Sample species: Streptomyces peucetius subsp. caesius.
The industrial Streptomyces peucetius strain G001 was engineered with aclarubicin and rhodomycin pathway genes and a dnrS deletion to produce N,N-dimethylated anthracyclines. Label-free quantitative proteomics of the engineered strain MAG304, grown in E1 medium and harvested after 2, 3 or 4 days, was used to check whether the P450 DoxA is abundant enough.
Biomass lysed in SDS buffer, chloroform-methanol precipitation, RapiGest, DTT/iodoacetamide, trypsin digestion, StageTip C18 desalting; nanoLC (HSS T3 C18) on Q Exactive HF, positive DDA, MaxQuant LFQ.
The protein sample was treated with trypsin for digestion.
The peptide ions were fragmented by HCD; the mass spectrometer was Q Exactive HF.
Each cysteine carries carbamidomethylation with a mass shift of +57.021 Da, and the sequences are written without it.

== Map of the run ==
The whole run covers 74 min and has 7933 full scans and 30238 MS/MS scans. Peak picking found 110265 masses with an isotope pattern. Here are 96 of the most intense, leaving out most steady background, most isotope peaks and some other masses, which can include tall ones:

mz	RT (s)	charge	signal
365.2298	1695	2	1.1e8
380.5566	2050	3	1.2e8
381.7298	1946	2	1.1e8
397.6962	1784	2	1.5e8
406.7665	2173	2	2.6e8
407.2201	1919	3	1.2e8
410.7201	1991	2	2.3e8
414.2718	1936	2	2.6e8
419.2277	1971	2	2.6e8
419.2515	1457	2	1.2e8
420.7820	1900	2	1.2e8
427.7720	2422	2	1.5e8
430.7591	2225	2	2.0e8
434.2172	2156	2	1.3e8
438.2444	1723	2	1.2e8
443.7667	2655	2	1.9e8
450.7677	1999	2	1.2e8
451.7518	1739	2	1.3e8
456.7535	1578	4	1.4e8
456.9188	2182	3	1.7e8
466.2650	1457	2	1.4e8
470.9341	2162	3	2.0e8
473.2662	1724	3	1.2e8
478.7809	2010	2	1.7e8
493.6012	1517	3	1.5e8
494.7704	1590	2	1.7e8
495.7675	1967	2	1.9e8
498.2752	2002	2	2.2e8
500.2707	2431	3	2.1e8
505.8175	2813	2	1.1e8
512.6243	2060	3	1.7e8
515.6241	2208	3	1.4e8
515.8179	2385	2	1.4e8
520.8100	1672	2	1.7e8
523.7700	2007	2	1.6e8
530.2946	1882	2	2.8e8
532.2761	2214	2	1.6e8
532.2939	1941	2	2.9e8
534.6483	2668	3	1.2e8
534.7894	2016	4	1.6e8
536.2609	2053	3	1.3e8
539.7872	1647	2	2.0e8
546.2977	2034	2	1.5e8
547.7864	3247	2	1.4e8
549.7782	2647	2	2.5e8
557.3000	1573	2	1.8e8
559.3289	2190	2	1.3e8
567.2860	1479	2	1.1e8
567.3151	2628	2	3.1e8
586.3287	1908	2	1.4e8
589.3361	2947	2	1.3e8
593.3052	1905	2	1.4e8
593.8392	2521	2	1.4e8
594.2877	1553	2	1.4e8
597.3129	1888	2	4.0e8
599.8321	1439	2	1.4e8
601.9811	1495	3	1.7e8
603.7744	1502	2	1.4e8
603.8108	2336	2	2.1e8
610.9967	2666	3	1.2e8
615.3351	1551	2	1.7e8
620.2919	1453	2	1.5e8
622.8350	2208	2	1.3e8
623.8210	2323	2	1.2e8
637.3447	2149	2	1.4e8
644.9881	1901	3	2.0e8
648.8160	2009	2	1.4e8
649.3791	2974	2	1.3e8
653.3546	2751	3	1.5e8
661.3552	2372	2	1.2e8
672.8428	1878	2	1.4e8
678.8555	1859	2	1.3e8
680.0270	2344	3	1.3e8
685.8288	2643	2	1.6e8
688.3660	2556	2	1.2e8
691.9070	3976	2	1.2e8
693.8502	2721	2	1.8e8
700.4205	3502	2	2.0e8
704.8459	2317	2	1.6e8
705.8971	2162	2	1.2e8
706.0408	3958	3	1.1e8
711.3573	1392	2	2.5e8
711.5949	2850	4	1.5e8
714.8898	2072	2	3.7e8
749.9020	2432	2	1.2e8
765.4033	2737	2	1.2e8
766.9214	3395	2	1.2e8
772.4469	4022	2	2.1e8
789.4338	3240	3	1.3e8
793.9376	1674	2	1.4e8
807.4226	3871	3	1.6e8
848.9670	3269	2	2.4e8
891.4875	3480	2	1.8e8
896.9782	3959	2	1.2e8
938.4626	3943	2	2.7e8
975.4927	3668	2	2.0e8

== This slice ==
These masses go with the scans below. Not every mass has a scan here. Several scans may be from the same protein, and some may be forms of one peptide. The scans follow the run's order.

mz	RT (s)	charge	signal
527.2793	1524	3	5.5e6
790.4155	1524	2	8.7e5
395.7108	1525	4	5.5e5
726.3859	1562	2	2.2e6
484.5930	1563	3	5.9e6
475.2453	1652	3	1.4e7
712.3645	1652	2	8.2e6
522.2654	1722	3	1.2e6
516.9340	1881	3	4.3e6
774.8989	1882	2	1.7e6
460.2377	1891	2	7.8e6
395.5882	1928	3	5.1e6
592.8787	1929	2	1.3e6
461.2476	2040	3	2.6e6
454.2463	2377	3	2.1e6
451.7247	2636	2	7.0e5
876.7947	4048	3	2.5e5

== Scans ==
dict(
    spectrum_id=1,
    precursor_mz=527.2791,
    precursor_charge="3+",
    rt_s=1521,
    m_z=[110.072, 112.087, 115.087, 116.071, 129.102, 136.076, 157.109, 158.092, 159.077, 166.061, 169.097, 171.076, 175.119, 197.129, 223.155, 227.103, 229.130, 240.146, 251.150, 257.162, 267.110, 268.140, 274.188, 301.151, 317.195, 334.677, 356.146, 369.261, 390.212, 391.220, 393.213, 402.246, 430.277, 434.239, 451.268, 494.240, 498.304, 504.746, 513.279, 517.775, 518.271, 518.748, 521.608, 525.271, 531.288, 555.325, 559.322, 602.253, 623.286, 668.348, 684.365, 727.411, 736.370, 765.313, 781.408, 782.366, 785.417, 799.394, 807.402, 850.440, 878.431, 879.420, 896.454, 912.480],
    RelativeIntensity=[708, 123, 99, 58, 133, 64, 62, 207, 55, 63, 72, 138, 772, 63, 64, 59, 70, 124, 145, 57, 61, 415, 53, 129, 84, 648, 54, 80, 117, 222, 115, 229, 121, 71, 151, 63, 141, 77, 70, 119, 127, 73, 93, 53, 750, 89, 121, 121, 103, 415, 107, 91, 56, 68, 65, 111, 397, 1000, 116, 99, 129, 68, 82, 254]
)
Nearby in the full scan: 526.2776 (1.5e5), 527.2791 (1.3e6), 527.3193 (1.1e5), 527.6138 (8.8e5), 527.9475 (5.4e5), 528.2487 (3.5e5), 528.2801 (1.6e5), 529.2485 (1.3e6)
Assigned peaks: 110.07 [immonium H], 112.09 [immonium R-NH3], 157.11 [y_1-H2O], 158.09 [y_1-NH3], 175.12 [y_1], 223.16 [internal-LH-CO], 251.15 [internal-LH], 257.16 [y_2-NH3], 267.11 [internal-HE], 274.19 [y_2], 334.68 [y_5(2+)], 369.26 [b_3], 391.22 [y_6(2+)], 402.25 [y_3], 494.24 [internal-HEQV], 498.30 [b_4], 504.75 [y_8-NH3(2+)], 513.28 [y_4-H2O], 521.61 [precursor-NH3(3+)], 525.27 [b_9(2+)], 531.29 [y_4], 555.33 [b_5], 668.35 [y_5], 684.37 [b_6], 782.37 [b_7-NH3], 799.39 [b_7], 896.45 [y_7], 912.48 [b_8]
Candidates: {"RVLEGEDLHEQVR": "very strong, 99%"}

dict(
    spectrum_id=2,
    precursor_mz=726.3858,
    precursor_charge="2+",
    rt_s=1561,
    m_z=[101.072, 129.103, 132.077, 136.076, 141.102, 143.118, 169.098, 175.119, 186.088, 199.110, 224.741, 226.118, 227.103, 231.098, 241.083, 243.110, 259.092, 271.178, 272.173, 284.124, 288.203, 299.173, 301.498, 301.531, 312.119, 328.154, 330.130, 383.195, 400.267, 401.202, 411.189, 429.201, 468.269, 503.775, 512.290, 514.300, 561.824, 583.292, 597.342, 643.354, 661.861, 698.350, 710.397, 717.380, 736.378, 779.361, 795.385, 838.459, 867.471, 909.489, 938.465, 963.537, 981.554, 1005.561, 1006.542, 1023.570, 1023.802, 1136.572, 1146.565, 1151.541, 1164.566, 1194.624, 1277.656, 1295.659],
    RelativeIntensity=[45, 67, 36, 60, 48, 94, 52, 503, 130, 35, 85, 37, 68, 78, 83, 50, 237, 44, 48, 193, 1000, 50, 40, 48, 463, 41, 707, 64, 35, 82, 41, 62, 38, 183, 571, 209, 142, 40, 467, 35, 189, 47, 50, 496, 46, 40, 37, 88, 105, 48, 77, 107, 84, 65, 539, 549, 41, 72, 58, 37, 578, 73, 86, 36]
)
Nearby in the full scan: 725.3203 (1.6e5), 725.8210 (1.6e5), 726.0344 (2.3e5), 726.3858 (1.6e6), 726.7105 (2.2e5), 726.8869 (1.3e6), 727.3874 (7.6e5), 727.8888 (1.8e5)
Assigned peaks: 141.10 [internal-PA-CO], 169.10 [internal-PA], 175.12 [y_1], 186.09 [internal-GAG], 199.11 [internal-PE-CO], 226.12 [internal-PAG], 227.10 [internal-PE], 231.10 [a_2], 241.08 [b_2-H2O], 259.09 [b_2], 271.18 [y_2-NH3], 288.20 [y_2], 312.12 [b_3-H2O], 330.13 [b_3], 401.20 [a_4], 411.19 [b_4-H2O], 429.20 [b_4], 503.78 [y_10-NH3(2+)], 512.29 [y_10(2+)], 514.30 [y_4], 561.82 [y_11(2+)], 597.34 [y_12(2+)], 661.86 [y_13(2+)], 710.40 [y_6-NH3], 717.38 [precursor-H2O(2+)], 838.46 [y_8-NH3], 909.49 [y_9-NH3], 938.47 [b_10], 1005.56 [y_10-H2O], 1006.54 [y_10-NH3], 1023.57 [y_10], 1136.57 [a_12], 1146.57 [b_12-H2O], 1164.57 [b_12], 1277.66 [b_13]
Candidates: {"EEAVPAGAGRPEIR": "very strong, 99%"}

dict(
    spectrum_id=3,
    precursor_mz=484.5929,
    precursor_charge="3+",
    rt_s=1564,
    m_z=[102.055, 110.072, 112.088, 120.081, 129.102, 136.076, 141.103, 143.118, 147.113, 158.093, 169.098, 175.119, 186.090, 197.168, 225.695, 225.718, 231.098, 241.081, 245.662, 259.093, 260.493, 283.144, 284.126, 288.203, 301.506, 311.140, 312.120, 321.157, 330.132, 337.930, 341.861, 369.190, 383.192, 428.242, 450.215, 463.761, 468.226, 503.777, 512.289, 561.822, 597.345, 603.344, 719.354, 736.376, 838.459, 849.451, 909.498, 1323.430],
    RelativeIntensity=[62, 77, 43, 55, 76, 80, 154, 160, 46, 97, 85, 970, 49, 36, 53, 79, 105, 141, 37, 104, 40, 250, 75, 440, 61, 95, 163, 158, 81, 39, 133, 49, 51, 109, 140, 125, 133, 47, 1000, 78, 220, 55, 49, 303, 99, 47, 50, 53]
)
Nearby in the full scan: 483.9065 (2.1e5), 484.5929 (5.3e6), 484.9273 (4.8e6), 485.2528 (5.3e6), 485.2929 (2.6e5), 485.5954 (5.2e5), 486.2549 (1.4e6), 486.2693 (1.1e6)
Same neutral mass as scan 2, in a different charge state and at about the same time. Recurring here: scan 2's b_2, b_3, y_1, y_2, y_10(2+), y_11(2+) and y_12(2+).
Assigned peaks: 102.06 [a_1], 112.09 [immonium R-NH3], 141.10 [internal-PA-CO], 158.09 [y_1-NH3], 169.10 [internal-PA], 175.12 [y_1], 186.09 [internal-GAG], 231.10 [a_2], 241.08 [b_2-H2O], 259.09 [b_2], 288.20 [y_2], 312.12 [b_3-H2O], 330.13 [b_3], 428.24 [y_8(2+)], 463.76 [y_9(2+)], 503.78 [y_10-NH3(2+)], 512.29 [y_10(2+)], 561.82 [y_11(2+)], 597.35 [y_12(2+)], 838.46 [y_8-NH3], 909.50 [y_9-NH3]
Candidates: {"EEAVPAGAGRPEIR": "very strong, 99%"}

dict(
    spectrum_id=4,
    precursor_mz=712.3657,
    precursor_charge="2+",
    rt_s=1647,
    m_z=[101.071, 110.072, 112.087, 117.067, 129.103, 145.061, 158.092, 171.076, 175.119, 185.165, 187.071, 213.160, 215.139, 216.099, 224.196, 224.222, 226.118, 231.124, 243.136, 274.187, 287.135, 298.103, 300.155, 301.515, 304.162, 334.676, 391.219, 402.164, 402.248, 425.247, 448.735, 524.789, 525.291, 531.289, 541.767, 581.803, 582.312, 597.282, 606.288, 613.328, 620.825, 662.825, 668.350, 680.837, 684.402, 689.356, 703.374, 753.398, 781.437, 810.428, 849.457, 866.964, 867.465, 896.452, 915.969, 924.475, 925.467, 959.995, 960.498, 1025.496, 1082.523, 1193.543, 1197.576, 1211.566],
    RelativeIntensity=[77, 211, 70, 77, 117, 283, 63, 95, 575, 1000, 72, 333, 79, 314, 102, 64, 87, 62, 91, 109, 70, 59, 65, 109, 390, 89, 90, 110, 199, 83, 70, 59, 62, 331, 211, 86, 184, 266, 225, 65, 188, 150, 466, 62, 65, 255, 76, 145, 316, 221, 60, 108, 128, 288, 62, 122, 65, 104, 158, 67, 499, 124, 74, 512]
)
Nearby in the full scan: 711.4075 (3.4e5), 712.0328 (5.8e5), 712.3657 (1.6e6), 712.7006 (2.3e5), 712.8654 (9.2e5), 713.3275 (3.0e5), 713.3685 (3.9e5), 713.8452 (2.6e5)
Against scan 1, this peptide measures about 156.10 Da lighter. The peaks in common include scan 1's y_1, y_2, y_3, y_4, y_5, y_6(2+) and y_7. Shifted by that mass: that scan's b_3 to 213.16 (b_2 here).
Assigned peaks: 101.07 [immonium Q], 110.07 [immonium H], 112.09 [immonium R-NH3], 158.09 [y_1-NH3], 175.12 [y_1], 185.17 [a_2], 187.07 [internal-EG], 213.16 [b_2], 215.14 [internal-LE-CO], 243.14 [internal-LE], 274.19 [y_2], 300.16 [internal-LEG], 391.22 [y_6(2+)], 402.25 [y_3], 448.74 [y_7(2+)], 531.29 [y_4], 541.77 [y_9(2+)], 597.28 [y_10-H2O(2+)], 606.29 [y_10(2+)], 662.83 [y_11(2+)], 668.35 [y_5], 781.44 [y_6], 896.45 [y_7], 1025.50 [y_8], 1082.52 [y_9], 1193.54 [y_10-H2O], 1211.57 [y_10]
Candidates: {"VLEGEDLHEQVR": "very strong, 99%"}

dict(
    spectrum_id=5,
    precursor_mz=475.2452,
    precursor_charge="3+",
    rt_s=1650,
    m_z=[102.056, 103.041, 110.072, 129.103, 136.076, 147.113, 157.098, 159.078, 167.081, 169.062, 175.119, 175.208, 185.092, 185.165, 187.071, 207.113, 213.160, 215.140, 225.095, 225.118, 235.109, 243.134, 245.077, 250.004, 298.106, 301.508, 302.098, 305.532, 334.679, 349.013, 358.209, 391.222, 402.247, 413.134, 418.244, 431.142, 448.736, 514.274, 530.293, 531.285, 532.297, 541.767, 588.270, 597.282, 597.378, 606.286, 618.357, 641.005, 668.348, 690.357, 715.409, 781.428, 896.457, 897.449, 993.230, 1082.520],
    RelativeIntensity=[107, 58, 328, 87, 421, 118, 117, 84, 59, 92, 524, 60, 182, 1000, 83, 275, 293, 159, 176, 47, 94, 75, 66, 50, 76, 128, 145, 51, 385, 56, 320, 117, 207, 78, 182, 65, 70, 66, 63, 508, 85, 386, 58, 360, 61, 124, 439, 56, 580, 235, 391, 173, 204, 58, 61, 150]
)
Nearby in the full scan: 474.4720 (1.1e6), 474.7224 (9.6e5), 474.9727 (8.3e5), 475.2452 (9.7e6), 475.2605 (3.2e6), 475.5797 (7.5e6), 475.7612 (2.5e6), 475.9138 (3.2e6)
Same neutral mass as scan 4, in a different charge state and at about the same time. Recurring here: scan 4's y_5, y_6, y_6(2+), y_7, y_7(2+), y_9, y_9(2+) and y_10(2+).
Assigned peaks: 102.06 [immonium E], 110.07 [immonium H], 159.08 [internal-EG-CO], 169.06 [internal-EG-H2O], 175.12 [y_1], 185.17 [a_2], 187.07 [internal-EG], 213.16 [b_2], 215.14 [internal-LE-CO], 243.13 [internal-LE], 245.08 [internal-ED], 302.10 [internal-GED], 334.68 [y_5(2+)], 391.22 [y_6(2+)], 402.25 [y_3], 431.14 [internal-EGED], 448.74 [y_7(2+)], 531.29 [y_4], 541.77 [y_9(2+)], 597.28 [y_10-H2O(2+)], 606.29 [y_10(2+)], 668.35 [y_5], 781.43 [y_6], 896.46 [y_7], 1082.52 [y_9]
Candidates: {"VLEGEDLHEQVR": "very strong, 99%"}

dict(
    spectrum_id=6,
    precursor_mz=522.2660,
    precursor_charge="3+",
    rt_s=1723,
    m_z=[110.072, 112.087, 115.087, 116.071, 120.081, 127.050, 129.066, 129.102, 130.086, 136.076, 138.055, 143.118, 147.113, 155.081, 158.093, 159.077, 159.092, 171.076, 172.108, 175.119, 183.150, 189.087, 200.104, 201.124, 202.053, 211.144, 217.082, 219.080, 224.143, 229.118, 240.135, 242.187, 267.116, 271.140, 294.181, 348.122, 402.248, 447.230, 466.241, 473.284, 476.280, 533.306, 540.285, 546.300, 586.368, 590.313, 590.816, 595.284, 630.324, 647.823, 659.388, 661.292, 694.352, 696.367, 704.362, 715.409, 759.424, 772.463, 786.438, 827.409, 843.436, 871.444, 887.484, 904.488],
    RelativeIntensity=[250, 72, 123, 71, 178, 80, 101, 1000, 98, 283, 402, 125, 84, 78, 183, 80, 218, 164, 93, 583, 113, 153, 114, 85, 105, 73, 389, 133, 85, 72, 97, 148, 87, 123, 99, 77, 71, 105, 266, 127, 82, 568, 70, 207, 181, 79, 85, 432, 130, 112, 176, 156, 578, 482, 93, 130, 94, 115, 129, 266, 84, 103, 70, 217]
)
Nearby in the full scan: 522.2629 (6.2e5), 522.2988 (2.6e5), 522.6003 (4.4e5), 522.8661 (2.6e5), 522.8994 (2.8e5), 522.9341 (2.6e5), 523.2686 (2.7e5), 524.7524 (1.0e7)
Assigned peaks: 112.09 [immonium R-NH3], 136.08 [immonium Y], 155.08 [b_2-CH4SO], 158.09 [y_1-NH3], 175.12 [y_1], 219.08 [b_2], 466.24 [y_3], 595.28 [y_4], 661.29 [b_6], 694.35 [y_5], 904.49 [y_7]
Candidates: {"AM[Oxidation]AQKDPLVEYQR": "very strong, 99%"}

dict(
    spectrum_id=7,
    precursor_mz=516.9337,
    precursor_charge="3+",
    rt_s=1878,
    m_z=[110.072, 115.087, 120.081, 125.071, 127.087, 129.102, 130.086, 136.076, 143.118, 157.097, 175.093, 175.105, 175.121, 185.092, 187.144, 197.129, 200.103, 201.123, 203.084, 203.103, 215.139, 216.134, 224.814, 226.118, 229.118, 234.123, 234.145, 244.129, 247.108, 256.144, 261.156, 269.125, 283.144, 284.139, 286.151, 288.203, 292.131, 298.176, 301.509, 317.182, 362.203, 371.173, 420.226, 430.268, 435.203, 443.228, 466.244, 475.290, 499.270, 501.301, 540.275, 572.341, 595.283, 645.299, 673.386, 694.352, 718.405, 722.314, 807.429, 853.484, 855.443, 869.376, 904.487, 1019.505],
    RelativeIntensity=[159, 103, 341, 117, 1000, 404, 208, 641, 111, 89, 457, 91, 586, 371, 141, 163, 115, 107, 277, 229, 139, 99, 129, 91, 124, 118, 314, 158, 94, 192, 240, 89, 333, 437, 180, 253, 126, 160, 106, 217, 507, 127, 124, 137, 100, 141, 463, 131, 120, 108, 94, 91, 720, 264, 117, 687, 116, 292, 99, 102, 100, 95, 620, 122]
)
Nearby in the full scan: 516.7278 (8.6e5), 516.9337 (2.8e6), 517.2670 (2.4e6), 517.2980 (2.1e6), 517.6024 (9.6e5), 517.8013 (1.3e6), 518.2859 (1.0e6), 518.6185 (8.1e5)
Relative to scan 6, this peptide measures about 16.00 Da lighter. Shared peaks include that scan's y_1, y_3, y_4, y_5 and y_7. Shifted by that mass: that scan's b_2 to 203.08, b_6 to 645.30.
Assigned peaks: 136.08 [immonium Y], 175.09 [a_2], 175.12 [y_1], 203.08 [b_2], 286.15 [y_2-NH3], 466.24 [y_3], 595.28 [y_4], 645.30 [b_6], 694.35 [y_5], 807.43 [y_6], 855.44 [b_8], 904.49 [y_7], 1019.51 [y_8]
Candidates: {"AMAQKDPLVEYQR": "very strong, 99%"}

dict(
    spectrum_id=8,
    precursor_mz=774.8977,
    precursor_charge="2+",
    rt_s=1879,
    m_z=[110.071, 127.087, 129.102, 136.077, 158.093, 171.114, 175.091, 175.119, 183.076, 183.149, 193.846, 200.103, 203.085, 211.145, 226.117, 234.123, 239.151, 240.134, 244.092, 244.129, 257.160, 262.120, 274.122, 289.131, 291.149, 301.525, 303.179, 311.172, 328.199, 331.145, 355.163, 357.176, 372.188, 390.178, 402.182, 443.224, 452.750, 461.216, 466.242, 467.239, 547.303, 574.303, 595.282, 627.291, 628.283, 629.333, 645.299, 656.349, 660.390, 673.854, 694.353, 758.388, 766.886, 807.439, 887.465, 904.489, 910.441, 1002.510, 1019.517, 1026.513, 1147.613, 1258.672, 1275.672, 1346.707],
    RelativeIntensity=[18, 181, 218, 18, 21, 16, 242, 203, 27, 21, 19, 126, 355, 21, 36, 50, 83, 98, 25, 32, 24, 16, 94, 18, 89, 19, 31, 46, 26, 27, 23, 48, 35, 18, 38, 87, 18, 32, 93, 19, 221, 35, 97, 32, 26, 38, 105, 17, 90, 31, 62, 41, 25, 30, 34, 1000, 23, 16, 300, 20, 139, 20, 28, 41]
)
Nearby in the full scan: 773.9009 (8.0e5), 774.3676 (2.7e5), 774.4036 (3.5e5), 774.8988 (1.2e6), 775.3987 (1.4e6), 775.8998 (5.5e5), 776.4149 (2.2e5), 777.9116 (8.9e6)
Same neutral mass as scan 7, in a different charge state and at about the same time. Shared peaks include that scan's b_6, y_1, y_3, y_4, y_5, y_6, y_7 and y_8.
Assigned peaks: 136.08 [immonium Y], 158.09 [y_1-NH3], 175.09 [a_2], 175.12 [y_1], 183.15 [internal-PL-CO], 200.10 [internal-AQ], 203.09 [b_2], 211.15 [internal-PL], 244.13 [internal-KD], 257.16 [internal-QK], 274.12 [b_3], 303.18 [y_2], 328.20 [internal-AQK], 331.15 [internal-MAQ], 372.19 [internal-QKD], 402.18 [b_4], 443.22 [internal-AQKD], 452.75 [y_7(2+)], 466.24 [y_3], 574.30 [y_9(2+)], 595.28 [y_4], 627.29 [b_6-H2O], 628.28 [b_6-NH3], 629.33 [y_10-H2O(2+)], 645.30 [b_6], 673.85 [y_11(2+)], 694.35 [y_5], 807.44 [y_6], 887.47 [y_7-NH3], 904.49 [y_7], 1019.52 [y_8], 1147.61 [y_9], 1275.67 [y_10], 1346.71 [y_11]
Candidates: {"AMAQKDPLVEYQR": "very strong, 99%"}

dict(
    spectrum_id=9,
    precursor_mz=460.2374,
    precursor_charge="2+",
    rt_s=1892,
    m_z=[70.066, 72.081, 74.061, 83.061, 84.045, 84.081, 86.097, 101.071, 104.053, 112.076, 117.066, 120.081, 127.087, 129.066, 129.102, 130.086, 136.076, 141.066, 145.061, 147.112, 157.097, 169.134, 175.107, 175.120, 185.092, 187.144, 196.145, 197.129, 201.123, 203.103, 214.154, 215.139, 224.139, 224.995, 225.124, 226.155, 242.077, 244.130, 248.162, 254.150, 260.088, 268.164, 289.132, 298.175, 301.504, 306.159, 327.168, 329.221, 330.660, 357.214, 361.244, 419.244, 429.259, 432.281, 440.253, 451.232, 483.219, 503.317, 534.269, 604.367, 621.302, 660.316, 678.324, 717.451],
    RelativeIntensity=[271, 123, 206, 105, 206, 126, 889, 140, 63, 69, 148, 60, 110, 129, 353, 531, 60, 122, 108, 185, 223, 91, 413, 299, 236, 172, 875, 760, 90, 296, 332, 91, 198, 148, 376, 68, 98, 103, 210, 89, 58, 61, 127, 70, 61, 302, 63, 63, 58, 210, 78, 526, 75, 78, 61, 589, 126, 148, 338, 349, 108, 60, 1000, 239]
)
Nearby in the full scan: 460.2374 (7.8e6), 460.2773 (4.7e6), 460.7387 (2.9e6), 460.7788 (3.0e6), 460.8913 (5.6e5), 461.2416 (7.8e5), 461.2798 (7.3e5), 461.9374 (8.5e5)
Assigned peaks: 84.05 [immonium Q-NH3], 86.10 [immonium L/I], 101.07 [a_1], 104.05 [immonium M], 175.12 [y_1], 214.15 [a_2], 224.14 [b_2-H2O], 225.12 [b_2-NH3], 242.08 [internal-GSD-H2O], 260.09 [internal-GSD], 289.13 [y_2-NH3], 306.16 [y_2], 330.66 [y_6-H2O(2+)], 419.24 [y_3], 451.23 [precursor-H2O(2+)], 483.22 [b_5-H2O], 534.27 [y_4], 621.30 [y_5], 660.32 [y_6-H2O], 678.32 [y_6]
Candidates: {"QLGSDIMR": "very strong, 99%"}

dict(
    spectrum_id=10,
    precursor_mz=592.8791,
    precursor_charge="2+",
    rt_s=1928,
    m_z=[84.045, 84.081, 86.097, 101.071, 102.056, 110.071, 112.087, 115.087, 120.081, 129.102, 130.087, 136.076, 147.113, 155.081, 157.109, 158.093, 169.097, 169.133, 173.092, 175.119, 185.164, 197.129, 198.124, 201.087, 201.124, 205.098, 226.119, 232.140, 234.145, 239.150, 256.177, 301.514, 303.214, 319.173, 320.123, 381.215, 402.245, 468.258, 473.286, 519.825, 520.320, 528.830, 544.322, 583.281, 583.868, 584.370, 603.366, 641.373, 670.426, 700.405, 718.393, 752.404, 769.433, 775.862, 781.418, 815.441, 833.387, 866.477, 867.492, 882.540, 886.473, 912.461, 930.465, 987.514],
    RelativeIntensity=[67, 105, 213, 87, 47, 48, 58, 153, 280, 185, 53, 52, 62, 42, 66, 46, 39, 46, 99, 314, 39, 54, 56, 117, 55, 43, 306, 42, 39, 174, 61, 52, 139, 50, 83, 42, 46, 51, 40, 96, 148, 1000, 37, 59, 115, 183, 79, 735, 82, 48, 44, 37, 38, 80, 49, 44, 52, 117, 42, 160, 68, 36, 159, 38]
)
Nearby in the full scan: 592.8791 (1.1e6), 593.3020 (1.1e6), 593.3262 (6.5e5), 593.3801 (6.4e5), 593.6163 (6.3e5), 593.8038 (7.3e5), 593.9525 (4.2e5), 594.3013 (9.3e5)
Assigned peaks: 84.08 [immonium K-NH3], 86.10 [immonium L/I], 112.09 [immonium R-NH3], 129.10 [y_1-H2O], 130.09 [y_1-NH3], 147.11 [y_1], 239.15 [b_2-NH3], 256.18 [b_2], 303.21 [y_2], 519.83 [b_9(2+)], 583.87 [precursor-H2O(2+)], 584.37 [precursor-NH3(2+)], 700.41 [y_6-NH3], 882.54 [b_8]
Candidates: {"RVVLSVLDRK": "strong, 90%"}
Another precursor seems to contribute: VRPDDVVMVR, 2+, precursor 593.33. Ions: 175.12 [y_1], 468.26 [b_4], 583.28 [b_5], 603.37 [y_5], 718.39 [y_6], 781.42 [b_7], 912.46 [b_8], 930.47 [y_8]

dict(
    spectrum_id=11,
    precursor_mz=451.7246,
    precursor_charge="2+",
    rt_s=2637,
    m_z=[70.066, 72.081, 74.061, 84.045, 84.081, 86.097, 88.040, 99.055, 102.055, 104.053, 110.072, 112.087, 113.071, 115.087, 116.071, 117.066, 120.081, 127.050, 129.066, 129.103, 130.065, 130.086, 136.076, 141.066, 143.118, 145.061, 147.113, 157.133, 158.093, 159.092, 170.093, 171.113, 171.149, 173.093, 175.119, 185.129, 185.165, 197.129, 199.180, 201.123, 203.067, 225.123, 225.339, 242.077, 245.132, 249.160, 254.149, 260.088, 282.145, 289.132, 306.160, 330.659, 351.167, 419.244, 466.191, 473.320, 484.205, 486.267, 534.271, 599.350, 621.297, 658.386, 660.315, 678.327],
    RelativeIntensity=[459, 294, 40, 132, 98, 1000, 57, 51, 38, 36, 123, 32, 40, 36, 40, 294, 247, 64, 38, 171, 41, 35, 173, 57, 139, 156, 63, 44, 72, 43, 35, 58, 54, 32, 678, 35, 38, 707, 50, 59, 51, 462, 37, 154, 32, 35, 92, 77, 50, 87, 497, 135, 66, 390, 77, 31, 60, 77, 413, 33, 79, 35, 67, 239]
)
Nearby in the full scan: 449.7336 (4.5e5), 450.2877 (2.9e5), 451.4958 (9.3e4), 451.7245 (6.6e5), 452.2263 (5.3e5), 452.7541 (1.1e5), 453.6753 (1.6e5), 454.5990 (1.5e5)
Relative to scan 9, the neutral mass is about 17.03 Da lighter. Recurring here: that scan's y_1, y_2, y_3, y_4, y_5 and y_6.
Assigned peaks: 84.05 [a_1], 86.10 [immonium L/I], 88.04 [immonium D], 104.05 [immonium M], 112.09 [immonium R-NH3], 117.07 [internal-GS-CO], 127.05 [internal-GS-H2O], 143.12 [internal-LG-CO], 145.06 [internal-GS], 158.09 [y_1-NH3], 171.11 [internal-LG], 175.12 [y_1], 197.13 [a_2], 203.07 [internal-SD], 225.12 [b_2], 242.08 [internal-GSD-H2O], 245.13 [internal-IM], 254.15 [a_3], 260.09 [internal-GSD], 282.15 [b_3], 289.13 [y_2-NH3], 306.16 [y_2], 330.66 [y_6-H2O(2+)], 351.17 [b_4-H2O], 419.24 [y_3], 466.19 [b_5-H2O], 484.21 [b_5], 534.27 [y_4], 621.30 [y_5], 660.32 [y_6-H2O], 678.33 [y_6]
Candidates: {"[Gln->pyro-Glu]-QLGSDIMR": "very strong, 99%"}

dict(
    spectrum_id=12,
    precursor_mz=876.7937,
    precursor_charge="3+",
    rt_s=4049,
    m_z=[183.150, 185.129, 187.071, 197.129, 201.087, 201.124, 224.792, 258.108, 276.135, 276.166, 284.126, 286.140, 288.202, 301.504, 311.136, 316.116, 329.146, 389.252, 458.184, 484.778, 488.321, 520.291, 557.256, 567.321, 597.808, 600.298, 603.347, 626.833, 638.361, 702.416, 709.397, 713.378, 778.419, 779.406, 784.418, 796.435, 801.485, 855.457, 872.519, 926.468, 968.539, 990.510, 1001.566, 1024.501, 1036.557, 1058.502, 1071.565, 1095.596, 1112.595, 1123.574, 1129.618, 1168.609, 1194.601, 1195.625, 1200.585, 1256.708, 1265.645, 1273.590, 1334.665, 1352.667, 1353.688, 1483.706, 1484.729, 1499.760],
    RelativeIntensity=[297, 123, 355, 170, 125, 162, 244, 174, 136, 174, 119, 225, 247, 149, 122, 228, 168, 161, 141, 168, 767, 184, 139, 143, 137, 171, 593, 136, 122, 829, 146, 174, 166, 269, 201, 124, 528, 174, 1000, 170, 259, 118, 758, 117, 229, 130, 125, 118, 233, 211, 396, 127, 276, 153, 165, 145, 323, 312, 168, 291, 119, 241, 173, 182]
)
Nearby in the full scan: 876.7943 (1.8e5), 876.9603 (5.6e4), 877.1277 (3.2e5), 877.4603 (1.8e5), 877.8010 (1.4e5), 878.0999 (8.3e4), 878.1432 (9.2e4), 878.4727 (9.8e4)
Assigned peaks: 187.07 [internal-GE], 197.13 [internal-VP], 201.09 [internal-EA], 258.11 [internal-QE], 276.14 [internal-FQ], 276.17 [y_2], 286.14 [internal-DVA], 311.14 [b_4-H2O], 316.12 [internal-GEE], 329.15 [b_4], 389.25 [y_3], 458.18 [b_5], 488.32 [y_4], 557.26 [b_6], 567.32 [internal-PVRDV], 597.81 [b_12(2+)], 603.35 [y_5], 638.36 [internal-PVRDVA], 702.42 [y_6], 801.49 [y_7], 872.52 [y_8], 1001.57 [y_9], 1024.50 [b_10], 1036.56 [y_19(2+)], 1112.60 [y_10-NH3], 1123.57 [b_11], 1129.62 [y_10], 1168.61 [b_23-NH3(2+)], 1194.60 [b_12], 1265.65 [b_13], 1334.67 [b_14-H2O], 1352.67 [b_14], 1499.76 [b_15]
Candidates: {"AAGEEVPVRDVAASFQEAVVDVLTR": "very strong, 99%"}

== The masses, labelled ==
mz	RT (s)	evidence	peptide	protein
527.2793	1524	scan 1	RVLEGEDLHEQVR	secA
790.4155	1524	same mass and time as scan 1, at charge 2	RVLEGEDLHEQVR	secA
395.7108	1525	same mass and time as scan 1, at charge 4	RVLEGEDLHEQVR	secA
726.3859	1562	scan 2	EEAVPAGAGRPEIR	secA
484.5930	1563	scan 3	EEAVPAGAGRPEIR	secA
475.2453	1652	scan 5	VLEGEDLHEQVR	secA
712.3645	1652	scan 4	VLEGEDLHEQVR	secA
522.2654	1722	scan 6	AM[Oxidation]AQKDPLVEYQR	secA
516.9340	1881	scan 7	AMAQKDPLVEYQR	secA
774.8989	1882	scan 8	AMAQKDPLVEYQR	secA
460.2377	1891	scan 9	QLGSDIMR	secA
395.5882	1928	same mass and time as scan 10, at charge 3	RVVLSVLDRK	secA
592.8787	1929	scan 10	RVVLSVLDRK	secA
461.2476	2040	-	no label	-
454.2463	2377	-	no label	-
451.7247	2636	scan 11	[Gln->pyro-Glu]-QLGSDIMR	secA
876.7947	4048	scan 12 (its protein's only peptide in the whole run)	AAGEEVPVRDVAASFQEAVVDVLTR	tsaD (rests on one peptide)

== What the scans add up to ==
- Scans 1, 2, 3, 4, 5, 6, 7, 8, 9, 10 and 11: 6 peptides of Protein translocase subunit SecA (secA, A0ABY6I8V9). These scans cover residues 672-684, 762-769, 774-783, 802-814 and 862-875 of its 938 residues.